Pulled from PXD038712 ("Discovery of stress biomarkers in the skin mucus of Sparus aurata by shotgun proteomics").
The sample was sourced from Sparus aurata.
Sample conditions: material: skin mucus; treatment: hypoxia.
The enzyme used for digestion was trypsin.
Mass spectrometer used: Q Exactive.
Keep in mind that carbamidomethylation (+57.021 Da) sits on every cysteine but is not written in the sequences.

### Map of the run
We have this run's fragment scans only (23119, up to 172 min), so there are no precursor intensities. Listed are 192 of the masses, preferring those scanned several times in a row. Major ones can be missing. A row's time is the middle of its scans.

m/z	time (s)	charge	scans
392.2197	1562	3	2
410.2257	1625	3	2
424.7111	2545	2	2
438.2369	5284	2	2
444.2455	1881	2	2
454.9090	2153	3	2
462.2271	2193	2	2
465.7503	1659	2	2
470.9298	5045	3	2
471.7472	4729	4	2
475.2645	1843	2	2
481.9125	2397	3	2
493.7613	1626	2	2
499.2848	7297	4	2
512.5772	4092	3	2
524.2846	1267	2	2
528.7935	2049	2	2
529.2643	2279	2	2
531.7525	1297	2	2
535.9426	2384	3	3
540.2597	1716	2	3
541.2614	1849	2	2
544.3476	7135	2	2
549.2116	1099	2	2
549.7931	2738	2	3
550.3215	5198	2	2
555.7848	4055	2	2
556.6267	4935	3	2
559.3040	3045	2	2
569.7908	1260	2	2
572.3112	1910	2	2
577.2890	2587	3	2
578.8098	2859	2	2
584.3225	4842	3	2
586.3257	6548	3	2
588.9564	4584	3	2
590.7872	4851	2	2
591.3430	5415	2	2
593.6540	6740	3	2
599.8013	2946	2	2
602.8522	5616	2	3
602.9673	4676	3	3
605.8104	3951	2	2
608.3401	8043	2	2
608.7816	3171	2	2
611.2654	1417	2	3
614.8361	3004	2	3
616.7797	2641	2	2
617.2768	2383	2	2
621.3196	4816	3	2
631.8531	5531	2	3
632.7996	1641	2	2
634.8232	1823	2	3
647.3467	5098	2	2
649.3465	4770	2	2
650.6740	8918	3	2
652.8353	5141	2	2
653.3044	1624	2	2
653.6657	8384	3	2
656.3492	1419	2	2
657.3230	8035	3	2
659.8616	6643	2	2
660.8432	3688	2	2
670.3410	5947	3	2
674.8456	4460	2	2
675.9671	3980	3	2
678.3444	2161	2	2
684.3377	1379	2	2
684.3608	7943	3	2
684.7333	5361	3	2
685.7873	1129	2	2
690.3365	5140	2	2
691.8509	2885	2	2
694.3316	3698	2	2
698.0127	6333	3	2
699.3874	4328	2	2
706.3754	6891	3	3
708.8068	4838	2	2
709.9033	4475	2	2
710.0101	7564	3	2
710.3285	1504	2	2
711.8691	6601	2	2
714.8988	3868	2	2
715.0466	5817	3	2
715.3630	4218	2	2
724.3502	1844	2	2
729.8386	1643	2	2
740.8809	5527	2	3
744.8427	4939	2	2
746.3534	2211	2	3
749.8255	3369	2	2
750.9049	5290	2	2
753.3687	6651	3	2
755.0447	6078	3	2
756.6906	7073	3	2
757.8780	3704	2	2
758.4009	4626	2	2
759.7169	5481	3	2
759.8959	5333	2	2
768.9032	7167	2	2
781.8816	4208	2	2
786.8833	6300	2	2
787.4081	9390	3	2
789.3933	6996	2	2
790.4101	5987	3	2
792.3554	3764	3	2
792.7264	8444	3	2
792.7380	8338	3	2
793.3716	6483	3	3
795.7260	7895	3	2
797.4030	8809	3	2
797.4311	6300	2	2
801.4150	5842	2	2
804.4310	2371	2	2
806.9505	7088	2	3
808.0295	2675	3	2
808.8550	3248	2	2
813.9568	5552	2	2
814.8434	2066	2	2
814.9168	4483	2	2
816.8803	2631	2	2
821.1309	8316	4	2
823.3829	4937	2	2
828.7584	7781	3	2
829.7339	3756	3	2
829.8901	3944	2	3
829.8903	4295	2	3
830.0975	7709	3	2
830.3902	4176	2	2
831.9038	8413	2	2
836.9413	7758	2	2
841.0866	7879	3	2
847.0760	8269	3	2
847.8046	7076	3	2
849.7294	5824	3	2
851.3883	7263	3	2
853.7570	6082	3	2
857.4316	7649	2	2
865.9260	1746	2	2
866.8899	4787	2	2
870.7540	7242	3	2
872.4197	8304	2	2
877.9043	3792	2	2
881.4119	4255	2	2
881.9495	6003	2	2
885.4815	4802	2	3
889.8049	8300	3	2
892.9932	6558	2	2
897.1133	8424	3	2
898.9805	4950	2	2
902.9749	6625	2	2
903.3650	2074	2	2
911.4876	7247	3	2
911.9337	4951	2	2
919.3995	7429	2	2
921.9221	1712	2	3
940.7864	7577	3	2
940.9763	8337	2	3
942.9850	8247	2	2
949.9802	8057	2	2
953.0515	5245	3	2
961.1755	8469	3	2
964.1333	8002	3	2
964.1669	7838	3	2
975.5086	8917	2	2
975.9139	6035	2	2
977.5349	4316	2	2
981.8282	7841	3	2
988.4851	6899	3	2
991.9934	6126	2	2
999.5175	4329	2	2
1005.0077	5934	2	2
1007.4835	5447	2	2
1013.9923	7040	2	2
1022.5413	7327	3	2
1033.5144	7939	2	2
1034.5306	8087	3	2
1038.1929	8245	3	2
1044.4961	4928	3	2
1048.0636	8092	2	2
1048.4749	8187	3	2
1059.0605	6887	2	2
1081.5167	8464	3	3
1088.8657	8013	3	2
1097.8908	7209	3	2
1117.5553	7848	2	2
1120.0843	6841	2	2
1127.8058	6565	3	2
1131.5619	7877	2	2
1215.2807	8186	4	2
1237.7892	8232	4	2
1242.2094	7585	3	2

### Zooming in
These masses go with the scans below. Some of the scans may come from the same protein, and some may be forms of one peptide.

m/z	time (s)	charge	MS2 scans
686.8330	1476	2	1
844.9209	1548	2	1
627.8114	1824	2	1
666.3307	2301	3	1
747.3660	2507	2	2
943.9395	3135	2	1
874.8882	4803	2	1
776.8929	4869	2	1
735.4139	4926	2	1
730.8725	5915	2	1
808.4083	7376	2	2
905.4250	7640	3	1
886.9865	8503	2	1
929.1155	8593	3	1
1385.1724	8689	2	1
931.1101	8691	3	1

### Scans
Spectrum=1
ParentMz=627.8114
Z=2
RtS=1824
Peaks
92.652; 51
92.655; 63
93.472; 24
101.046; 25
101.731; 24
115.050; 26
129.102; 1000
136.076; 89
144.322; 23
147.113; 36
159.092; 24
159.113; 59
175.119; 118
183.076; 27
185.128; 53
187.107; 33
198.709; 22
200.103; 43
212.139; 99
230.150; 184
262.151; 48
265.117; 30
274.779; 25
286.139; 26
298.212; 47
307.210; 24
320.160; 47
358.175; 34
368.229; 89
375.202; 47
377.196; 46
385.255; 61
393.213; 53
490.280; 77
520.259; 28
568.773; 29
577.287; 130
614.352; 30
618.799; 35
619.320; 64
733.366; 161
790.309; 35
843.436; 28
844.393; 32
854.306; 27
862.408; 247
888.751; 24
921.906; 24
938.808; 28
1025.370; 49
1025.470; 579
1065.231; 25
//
Peak assignments: y1 at 175.12 | y3 at 377.20 | y4 at 490.28 | y5 at 619.32 | y6 at 733.37 | y7 at 862.41 | y8 at 1025.47 | y9++ at 577.29 | b2 at 230.15 | b3 at 393.21 | y7-H2O at 844.39 | y9-NH3++ at 568.77 | b2-H2O at 212.14 | b3-H2O at 375.20 | parent-H2O++ at 618.80 | internal LA at 185.13 | Imm-Y at 136.08
Peptide matches:
#1 TKYENELAMR (confidence 0.99)
From: Keratin 15 (krt94, A0A671TYG0) (or a close relative)

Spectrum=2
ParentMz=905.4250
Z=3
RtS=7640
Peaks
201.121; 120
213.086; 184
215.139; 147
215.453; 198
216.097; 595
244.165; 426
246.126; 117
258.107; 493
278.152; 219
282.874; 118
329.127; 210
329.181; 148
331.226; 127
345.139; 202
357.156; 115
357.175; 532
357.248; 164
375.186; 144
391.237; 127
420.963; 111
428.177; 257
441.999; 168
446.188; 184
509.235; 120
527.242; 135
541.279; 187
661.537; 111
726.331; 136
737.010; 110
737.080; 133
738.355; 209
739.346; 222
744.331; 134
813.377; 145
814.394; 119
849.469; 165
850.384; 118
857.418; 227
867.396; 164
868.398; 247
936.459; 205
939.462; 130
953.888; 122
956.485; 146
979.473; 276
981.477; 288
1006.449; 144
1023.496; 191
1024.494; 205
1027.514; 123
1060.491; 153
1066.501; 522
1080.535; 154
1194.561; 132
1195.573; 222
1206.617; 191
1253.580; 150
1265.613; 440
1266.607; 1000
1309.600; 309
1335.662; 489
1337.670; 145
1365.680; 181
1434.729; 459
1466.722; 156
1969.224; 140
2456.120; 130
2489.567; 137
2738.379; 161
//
Peak assignments: y2 at 278.15 | y3 at 391.24 | y8 at 979.47 | y9 at 1066.50 | y11 at 1309.60 | b2 at 215.14 | b3 at 329.18 | b7 at 744.33 | b8 at 857.42 | b9 at 956.49 | b10 at 1027.51 | b9-NH3 at 939.46
Peptide matches:
#1 LTNSPCALVASQYGWSGNMER[Deamidated]IMK (confidence 0.90)
From: Endoplasmin (HSP90B1, A0A671XH81)

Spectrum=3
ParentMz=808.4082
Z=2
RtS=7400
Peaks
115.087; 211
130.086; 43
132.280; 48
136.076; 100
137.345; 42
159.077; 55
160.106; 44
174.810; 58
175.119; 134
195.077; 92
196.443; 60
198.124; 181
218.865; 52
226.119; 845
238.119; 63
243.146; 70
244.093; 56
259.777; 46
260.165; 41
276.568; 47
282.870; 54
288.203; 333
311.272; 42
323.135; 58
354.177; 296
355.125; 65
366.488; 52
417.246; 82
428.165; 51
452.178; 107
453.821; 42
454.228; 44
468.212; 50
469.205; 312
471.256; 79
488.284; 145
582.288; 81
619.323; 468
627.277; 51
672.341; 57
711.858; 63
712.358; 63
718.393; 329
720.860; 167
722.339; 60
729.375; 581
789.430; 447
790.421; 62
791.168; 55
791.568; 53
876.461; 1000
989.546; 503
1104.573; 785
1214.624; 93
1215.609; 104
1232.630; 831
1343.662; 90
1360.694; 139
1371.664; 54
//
Peak assignments: y1 at 175.12 | y2 at 288.20 | y3 at 417.25 | y4 at 488.28 | y5 at 619.32 | y6 at 718.39 | y7 at 789.43 | y8 at 876.46 | y9 at 989.55 | y10 at 1104.57 | y11 at 1232.63 | y12 at 1360.69 | y13++ at 729.38 | b2 at 159.08 | b6 at 627.28 | y4-NH3 at 471.26 | y11-H2O at 1214.62 | y11-NH3 at 1215.61 | y12-NH3 at 1343.66 | y12-NH3++ at 672.34 | y13-NH3++ at 720.86 | b3-H2O at 238.12 | internal PQ-CO at 198.12 | internal PQ at 226.12 | internal QD at 244.09 | internal PQQ at 354.18 | internal PQQD at 469.21 | internal PQQDL at 582.29
Peptide matches:
#1 ASPQQDLSAVMAEIR (confidence 0.99)
From: Keratin 15 (krt94, A0A671TYG0) (or a close relative)

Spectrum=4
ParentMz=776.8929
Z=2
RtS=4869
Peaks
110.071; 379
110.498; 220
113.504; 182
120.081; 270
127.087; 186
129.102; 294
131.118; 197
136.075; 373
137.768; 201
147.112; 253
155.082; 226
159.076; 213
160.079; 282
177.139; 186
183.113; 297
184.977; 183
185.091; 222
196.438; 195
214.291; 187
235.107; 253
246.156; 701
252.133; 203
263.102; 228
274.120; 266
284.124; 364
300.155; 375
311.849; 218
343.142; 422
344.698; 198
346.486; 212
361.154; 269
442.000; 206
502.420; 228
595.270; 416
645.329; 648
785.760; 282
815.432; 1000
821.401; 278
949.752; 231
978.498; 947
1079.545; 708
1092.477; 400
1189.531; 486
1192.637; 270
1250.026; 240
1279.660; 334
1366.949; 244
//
Peak assignments: y6 at 645.33 | y8 at 815.43 | y9 at 978.50 | y10 at 1079.55 | y11 at 1192.64 | y12 at 1279.66 | b2 at 274.12 | b3 at 361.15 | b3-H2O at 343.14 | Imm-Y at 136.08
Peptide matches:
#1 LCSLTYGIGGENLR (confidence 0.90)
From: Connector enhancer of kinase suppressor of Ras 1 (cnksr1, A0A671VAN0)

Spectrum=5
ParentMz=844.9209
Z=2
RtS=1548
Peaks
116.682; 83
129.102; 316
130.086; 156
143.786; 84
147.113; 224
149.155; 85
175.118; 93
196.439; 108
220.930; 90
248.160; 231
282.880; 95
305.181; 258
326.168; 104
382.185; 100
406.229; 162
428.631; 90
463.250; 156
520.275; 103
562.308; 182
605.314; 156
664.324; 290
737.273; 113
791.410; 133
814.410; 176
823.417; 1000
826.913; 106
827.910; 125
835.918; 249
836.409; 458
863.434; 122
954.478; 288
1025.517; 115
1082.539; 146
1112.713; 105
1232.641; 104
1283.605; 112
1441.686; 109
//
Peak assignments: y1 at 147.11 | y2 at 248.16 | y3 at 305.18 | y4 at 406.23 | y5 at 463.25 | y6 at 520.28 | y8 at 664.32 | b5 at 605.31 | b7 at 791.41 | b8 at 954.48 | b9 at 1025.52 | b10 at 1082.54 | b13 at 1283.61 | b15 at 1441.69 | y1-H2O at 129.10 | y1-NH3 at 130.09 | parent-H2O++ at 835.92 | parent-NH3++ at 836.41
Peptide matches:
#1 RGYAR[Deamidated]SVYAGSGGTGTK (confidence 0.90)
From: Keratin 15 (krt94, A0A671TYG0) (or a close relative)

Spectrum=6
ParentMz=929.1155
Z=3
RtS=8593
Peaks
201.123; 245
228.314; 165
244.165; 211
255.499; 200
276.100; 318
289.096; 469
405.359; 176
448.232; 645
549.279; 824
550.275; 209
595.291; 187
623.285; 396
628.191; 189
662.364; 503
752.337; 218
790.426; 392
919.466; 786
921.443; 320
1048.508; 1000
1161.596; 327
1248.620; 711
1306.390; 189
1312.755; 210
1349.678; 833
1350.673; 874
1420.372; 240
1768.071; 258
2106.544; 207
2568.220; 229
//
Peak assignments: y3 at 448.23 | y4 at 549.28 | y5 at 662.36 | y6 at 790.43 | y7 at 919.47 | y8 at 1048.51 | y9 at 1161.60 | y10 at 1248.62 | y11 at 1349.68 | b5 at 623.29 | b8 at 921.44 | a5 at 595.29 | internal VT at 201.12 | internal M[Oxidation]Q at 276.10 | internal QC at 289.10 | y11 iso1 at 1350.67
Peptide matches:
#1 YAM[Oxidation]QLQGLQCQVTSLEEQLTCLR (confidence 0.99)
From: Keratin 15 (krt94, A0A671TYG0) (or a close relative)

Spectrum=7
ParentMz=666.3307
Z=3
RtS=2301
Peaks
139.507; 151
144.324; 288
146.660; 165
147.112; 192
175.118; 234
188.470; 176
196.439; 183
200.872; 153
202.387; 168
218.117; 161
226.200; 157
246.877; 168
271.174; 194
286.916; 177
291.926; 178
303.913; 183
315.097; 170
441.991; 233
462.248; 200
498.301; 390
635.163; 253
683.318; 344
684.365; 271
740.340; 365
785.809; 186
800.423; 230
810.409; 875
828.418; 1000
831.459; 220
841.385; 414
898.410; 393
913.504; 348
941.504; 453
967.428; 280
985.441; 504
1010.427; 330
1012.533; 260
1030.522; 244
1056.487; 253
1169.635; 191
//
Peak assignments: y1 at 147.11 | y7 at 683.32 | y8 at 740.34 | y9 at 841.39 | y10 at 898.41 | y11 at 985.44 | y12 at 1056.49 | b4 at 498.30 | b6 at 684.37 | b8 at 828.42 | b9 at 941.50 | b10 at 1012.53 | y11-H2O at 967.43 | b8-H2O at 810.41 | b9-H2O++ at 462.25 | a8 at 800.42 | a9 at 913.50
Peptide matches:
#1 RLLDGEGSLASGTGSSTSSSK (confidence 0.99)
From: Keratin 15 (krt94, A0A671TYG0) (or a close relative)

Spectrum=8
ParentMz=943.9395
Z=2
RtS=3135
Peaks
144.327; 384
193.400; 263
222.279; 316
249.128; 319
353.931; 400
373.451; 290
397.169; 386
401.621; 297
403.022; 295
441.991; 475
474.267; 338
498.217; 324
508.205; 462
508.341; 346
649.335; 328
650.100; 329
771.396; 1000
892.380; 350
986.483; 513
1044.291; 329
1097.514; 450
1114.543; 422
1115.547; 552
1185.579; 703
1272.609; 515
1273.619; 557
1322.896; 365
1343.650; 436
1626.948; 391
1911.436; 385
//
Peak assignments: y4 at 474.27 | y7 at 771.40 | y9 at 986.48 | y10 at 1114.54 | y11 at 1185.58 | y12 at 1272.61 | y13 at 1343.65 | y10-NH3 at 1097.51 | b4-H2O at 397.17 | y10 iso1 at 1115.55 | y12 iso1 at 1273.62
Peptide matches:
#1 EGLDEASAQNTPAEEVAR (confidence 0.90)
From: Connector enhancer of kinase suppressor of Ras 1 (cnksr1, A0A671VAN0)

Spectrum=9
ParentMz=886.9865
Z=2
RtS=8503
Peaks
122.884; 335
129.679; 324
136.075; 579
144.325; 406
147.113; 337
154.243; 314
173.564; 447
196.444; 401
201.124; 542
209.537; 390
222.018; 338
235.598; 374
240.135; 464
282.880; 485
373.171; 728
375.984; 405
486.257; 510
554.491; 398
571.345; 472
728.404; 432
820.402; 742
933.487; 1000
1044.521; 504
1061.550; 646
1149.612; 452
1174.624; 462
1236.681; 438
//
Peak assignments: y1 at 147.11 | y7 at 820.40 | y8 at 933.49 | y9 at 1061.55 | y10 at 1174.62 | b2 at 201.12 | b5 at 486.26 | y9-NH3 at 1044.52 | b3-H2O at 240.14 | internal SGLD at 373.17
Peptide matches:
#1 LSGLDLLQLTSQDLEK (confidence 0.90)
From: Connector enhancer of kinase suppressor of Ras 1 (cnksr1, A0A671VAN0)

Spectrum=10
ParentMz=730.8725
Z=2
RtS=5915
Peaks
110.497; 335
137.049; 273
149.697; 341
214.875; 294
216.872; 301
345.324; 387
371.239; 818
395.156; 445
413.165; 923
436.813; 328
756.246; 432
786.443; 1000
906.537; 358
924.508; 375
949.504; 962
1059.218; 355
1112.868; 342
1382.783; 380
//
Peak assignments: y3 at 371.24 | y7 at 786.44 | y8 at 949.50 | b4 at 413.17 | b4-H2O at 395.16
Peptide matches:
#1 [Gln->pyro-Glu]-QVSDVYSNTLPVR (confidence 0.90)
From: BAR/IMD domain-containing adapter protein 2 (BAIAP2, A0A671Z0D5)

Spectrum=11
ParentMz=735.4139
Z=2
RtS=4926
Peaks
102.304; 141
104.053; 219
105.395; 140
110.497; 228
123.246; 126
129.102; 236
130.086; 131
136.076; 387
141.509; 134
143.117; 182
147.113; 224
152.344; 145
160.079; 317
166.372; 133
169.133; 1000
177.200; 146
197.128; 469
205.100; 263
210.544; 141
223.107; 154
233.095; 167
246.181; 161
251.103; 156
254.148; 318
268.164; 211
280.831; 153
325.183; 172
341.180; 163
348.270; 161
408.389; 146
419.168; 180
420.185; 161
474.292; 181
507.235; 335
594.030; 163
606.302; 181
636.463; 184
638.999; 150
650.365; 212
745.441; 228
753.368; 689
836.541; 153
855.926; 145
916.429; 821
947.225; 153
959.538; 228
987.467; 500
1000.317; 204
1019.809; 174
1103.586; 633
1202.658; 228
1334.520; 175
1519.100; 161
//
Peak assignments: y1 at 147.11 | y2 at 246.18 | y4 at 474.29 | y7 at 745.44 | y9 at 959.54 | y11 at 1103.59 | y12 at 1202.66 | y13++ at 650.37 | b3 at 268.16 | y1-H2O at 129.10 | y1-NH3 at 130.09 | a2 at 143.12 | internal PVG at 254.15 | internal PVGS at 341.18
Peptide matches:
#1 VAPVGSVDTAVLDVK (confidence 0.99)
From: Multivesicular body subunit 12A (mvb12a, A0A671WEV6)

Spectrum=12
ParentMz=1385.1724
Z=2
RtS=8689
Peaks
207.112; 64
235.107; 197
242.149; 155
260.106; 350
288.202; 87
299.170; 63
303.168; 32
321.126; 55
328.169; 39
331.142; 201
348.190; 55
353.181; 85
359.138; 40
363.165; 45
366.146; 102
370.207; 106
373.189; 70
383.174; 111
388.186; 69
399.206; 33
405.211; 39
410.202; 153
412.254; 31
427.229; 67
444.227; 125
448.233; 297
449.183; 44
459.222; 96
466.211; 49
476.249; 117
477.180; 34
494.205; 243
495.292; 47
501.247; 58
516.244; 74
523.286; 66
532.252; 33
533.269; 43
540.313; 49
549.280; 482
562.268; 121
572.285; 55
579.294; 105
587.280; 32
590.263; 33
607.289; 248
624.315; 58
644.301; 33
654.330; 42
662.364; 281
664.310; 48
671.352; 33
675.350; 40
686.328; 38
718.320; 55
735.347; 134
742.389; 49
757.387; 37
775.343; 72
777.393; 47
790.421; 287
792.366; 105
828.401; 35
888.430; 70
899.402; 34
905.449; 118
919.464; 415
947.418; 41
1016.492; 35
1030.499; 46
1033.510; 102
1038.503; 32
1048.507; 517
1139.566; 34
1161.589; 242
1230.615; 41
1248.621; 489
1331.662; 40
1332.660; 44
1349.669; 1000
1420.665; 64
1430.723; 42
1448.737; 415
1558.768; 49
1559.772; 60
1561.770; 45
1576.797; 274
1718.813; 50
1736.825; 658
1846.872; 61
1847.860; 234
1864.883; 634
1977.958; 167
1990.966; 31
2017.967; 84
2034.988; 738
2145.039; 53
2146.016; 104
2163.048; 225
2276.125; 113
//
Against scan 6, this peptide measures about 15.99 Da lighter. Recurring here: scan 6's y4, y5, y6, y7, y8, y9, y10 and y11. Shifted by that mass: scan 6's b5 to 607.29, b8 to 905.45.
Peak assignments: y2 at 288.20 | y3 at 448.23 | y4 at 549.28 | y5 at 662.36 | y6 at 790.42 | y7 at 919.46 | y8 at 1048.51 | y9 at 1161.59 | y10 at 1248.62 | y11 at 1349.67 | y12 at 1448.74 | y13 at 1576.80 | y14 at 1736.83 | y15 at 1864.88 | y16 at 1977.96 | y17 at 2034.99 | y18 at 2163.05 | y19 at 2276.13 | b2 at 235.11 | b3 at 366.15 | b4 at 494.21 | b5 at 607.29 | b6 at 735.35 | b7 at 792.37 | b8 at 905.45 | b9 at 1033.51 | b12 at 1420.67 | y4-NH3 at 532.25 | y8-H2O at 1030.50 | y10-H2O at 1230.62 | y11-H2O at 1331.66 | y12-H2O at 1430.72 | y13-NH3 at 1559.77 | y14-H2O at 1718.81 | y15-H2O at 1846.87 | y15-NH3 at 1847.86 | y17-NH3 at 2017.97 | y18-H2O at 2145.04 | y18-NH3 at 2146.02 | b4-NH3 at 477.18 | b5-NH3 at 590.26 | b6-NH3 at 718.32 | b7-NH3 at 775.34 | b8-NH3 at 888.43 | b9-NH3 at 1016.49 | a2 at 207.11 | a4 at 466.21 | a5 at 579.29 | internal QL at 242.15 | internal MQ at 260.11 | internal LQG at 299.17 | internal AMQ at 331.14 | internal QLQ at 370.21 | internal MQL at 373.19 | internal LQGL at 412.25 | internal QLQG at 427.23 | internal AMQL at 444.23 | internal MQLQ at 501.25 | y11-H2O iso1 at 1332.66
Peptide matches:
#1 YAMQLQGLQCQVTSLEEQLTCLR (confidence 0.99)
From: Keratin 15 (krt94, A0A671TYG0) (or a close relative)

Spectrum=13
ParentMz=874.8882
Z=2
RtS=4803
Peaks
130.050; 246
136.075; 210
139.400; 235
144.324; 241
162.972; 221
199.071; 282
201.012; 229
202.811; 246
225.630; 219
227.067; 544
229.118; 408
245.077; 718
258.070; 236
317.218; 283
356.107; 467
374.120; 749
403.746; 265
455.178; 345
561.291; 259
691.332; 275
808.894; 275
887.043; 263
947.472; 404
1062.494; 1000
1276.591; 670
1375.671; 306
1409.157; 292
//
Peak assignments: y3 at 317.22 | y5 at 561.29 | y9 at 947.47 | y10 at 1062.49 | y12 at 1276.59 | y13 at 1375.67 | b2 at 245.08 | b3 at 374.12 | b2-H2O at 227.07 | b3-H2O at 356.11 | b4-H2O at 455.18 | internal EV at 229.12
Peptide matches:
#1 EDEVDVDGTVEEDLGK (confidence 0.90)
From: Endoplasmin (HSP90B1, A0A671XH81)

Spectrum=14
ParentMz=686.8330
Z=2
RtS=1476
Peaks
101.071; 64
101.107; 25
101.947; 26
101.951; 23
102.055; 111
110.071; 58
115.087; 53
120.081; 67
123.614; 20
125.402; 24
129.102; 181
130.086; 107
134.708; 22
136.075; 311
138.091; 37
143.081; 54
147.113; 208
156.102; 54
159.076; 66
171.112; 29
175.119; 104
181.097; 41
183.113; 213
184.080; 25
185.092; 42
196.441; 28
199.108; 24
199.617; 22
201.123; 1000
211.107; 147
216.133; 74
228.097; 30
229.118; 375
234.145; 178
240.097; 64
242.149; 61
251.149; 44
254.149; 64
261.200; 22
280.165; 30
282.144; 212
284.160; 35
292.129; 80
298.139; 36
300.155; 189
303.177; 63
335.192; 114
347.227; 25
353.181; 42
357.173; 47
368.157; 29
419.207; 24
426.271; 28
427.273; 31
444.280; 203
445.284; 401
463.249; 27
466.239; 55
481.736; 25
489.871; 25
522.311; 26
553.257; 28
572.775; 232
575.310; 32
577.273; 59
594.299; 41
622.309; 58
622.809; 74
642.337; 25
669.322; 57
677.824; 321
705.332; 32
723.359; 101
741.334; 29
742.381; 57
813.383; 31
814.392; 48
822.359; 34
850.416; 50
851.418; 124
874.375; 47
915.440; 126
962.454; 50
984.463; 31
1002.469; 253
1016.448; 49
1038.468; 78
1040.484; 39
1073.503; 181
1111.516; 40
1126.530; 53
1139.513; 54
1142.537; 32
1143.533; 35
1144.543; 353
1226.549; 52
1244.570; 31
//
Peak assignments: y1 at 147.11 | y2 at 234.15 | y3 at 335.19 | y4 at 463.25 | y7 at 814.39 | y8 at 915.44 | y9 at 1002.47 | y10 at 1073.50 | y11 at 1144.54 | y11++ at 572.78 | y12++ at 622.31 | b2 at 229.12 | b3 at 300.16 | b10 at 1038.47 | b11 at 1139.51 | b12 at 1226.55 | y1-H2O at 129.10 | y1-NH3 at 130.09 | y2-H2O at 216.13 | y9-H2O at 984.46 | y11-H2O at 1126.53 | b2-H2O at 211.11 | b3-H2O at 282.14 | b4-H2O at 353.18 | a1 at 102.06 | a2 at 201.12 | a11 at 1111.52 | parent-H2O++ at 677.82 | internal AA-CO at 115.09 | internal AA at 143.08 | internal AS at 159.08 | internal VA at 171.11 | internal LQ at 242.15 | Imm-Q at 101.07 | Imm-K at 101.11 | y12++ iso1 at 622.81
Peptide matches:
#1 EVAASTESLQTSK, carrying a sodium ion in place of a proton (+21.982 Da) at an undetermined site (confidence 0.90)
From: Keratin 15 (krt94, A0A671TYG0) (or a close relative)

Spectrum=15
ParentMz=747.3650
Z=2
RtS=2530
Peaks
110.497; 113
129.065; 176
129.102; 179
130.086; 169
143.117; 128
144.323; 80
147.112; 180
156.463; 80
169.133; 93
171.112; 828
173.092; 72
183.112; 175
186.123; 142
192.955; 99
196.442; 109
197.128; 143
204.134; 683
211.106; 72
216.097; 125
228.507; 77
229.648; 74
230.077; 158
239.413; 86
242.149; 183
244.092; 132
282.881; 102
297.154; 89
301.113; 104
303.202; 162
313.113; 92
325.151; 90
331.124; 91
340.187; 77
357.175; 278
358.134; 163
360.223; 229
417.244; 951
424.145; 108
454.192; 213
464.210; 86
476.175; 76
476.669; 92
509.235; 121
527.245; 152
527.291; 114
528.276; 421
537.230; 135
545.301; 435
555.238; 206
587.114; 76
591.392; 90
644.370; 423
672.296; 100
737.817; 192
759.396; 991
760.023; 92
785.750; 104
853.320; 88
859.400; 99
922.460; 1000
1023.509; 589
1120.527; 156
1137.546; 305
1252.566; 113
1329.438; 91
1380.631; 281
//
Peak assignments: y1 at 147.11 | y2 at 204.13 | y3 at 303.20 | y4 at 360.22 | y5 at 417.24 | y6 at 545.30 | y7 at 644.37 | y8 at 759.40 | y9 at 922.46 | y10 at 1023.51 | y11 at 1137.55 | y12 at 1252.57 | y14 at 1380.63 | b2 at 171.11 | b3 at 242.15 | b4 at 357.18 | y1-H2O at 129.10 | y1-NH3 at 130.09 | y2-H2O at 186.12 | y6-NH3 at 528.28 | y11-NH3 at 1120.53 | b5-NH3 at 454.19 | b6-NH3 at 555.24 | a2 at 143.12 | internal GA at 129.07 | internal NT at 216.10 | internal DN at 230.08 | internal GAD at 244.09 | internal ADN at 301.11 | internal DNT-H2O at 313.11 | internal DNT at 331.12 | internal GADN at 358.13
Peptide matches:
#1 IGADNTYDVQGGVGK (confidence 0.99)
From: Uncharacterized protein (A0A671VDG2)

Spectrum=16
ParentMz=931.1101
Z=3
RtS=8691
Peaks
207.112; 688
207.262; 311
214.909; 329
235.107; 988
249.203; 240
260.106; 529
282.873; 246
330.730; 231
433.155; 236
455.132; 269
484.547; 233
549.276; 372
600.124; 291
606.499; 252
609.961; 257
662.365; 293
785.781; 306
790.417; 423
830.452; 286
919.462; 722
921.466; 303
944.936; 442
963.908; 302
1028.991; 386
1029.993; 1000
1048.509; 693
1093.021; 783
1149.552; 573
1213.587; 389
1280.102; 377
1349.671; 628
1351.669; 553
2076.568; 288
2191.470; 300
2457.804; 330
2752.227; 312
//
Peak assignments: none
Peptide matches: no peptide assigned

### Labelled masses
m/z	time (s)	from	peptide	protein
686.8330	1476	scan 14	EVAASTESLQTSK plus a sodium ion in place of a proton (+21.982 Da), site not determined	krt94 (or a close relative)
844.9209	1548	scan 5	RGYAR[Deamidated]SVYAGSGGTGTK	krt94 (or a close relative)
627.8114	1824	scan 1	TKYENELAMR	krt94 (or a close relative)
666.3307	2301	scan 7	RLLDGEGSLASGTGSSTSSSK	krt94 (or a close relative)
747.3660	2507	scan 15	IGADNTYDVQGGVGK	Uncharacterized protein (A0A671VDG2)
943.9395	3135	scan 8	EGLDEASAQNTPAEEVAR	cnksr1
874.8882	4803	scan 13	EDEVDVDGTVEEDLGK	HSP90B1
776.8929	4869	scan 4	LCSLTYGIGGENLR	cnksr1
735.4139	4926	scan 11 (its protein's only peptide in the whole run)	VAPVGSVDTAVLDVK	mvb12a (rests on one peptide)
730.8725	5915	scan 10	[Gln->pyro-Glu]-QVSDVYSNTLPVR	BAIAP2
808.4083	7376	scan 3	ASPQQDLSAVMAEIR	krt94 (or a close relative)
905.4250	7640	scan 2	LTNSPCALVASQYGWSGNMER[Deamidated]IMK	HSP90B1
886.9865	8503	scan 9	LSGLDLLQLTSQDLEK	cnksr1
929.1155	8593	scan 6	YAM[Oxidation]QLQGLQCQVTSLEEQLTCLR	krt94 (or a close relative)
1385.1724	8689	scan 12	YAMQLQGLQCQVTSLEEQLTCLR	krt94 (or a close relative)
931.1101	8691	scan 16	no label	-

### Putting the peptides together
- Scans 1, 3, 5, 6, 7, 12 and 14: 6 peptides of Keratin 15 (krt94, A0A671TYG0). These scans cover residues 36-52, 201-210, 273-287, 315-327, 365-387 and 416-436 of its 457 residues.
- Scans 2 and 13: 2 peptides of Endoplasmin (HSP90B1, A0A671XH81). These scans cover residues 22-37 and 645-668 of its 840 residues.
- Scans 4, 8 and 9: 3 peptides of Connector enhancer of kinase suppressor of Ras 1 (cnksr1, A0A671VAN0). These scans cover residues 33-48, 67-80 and 753-770 of its 852 residues.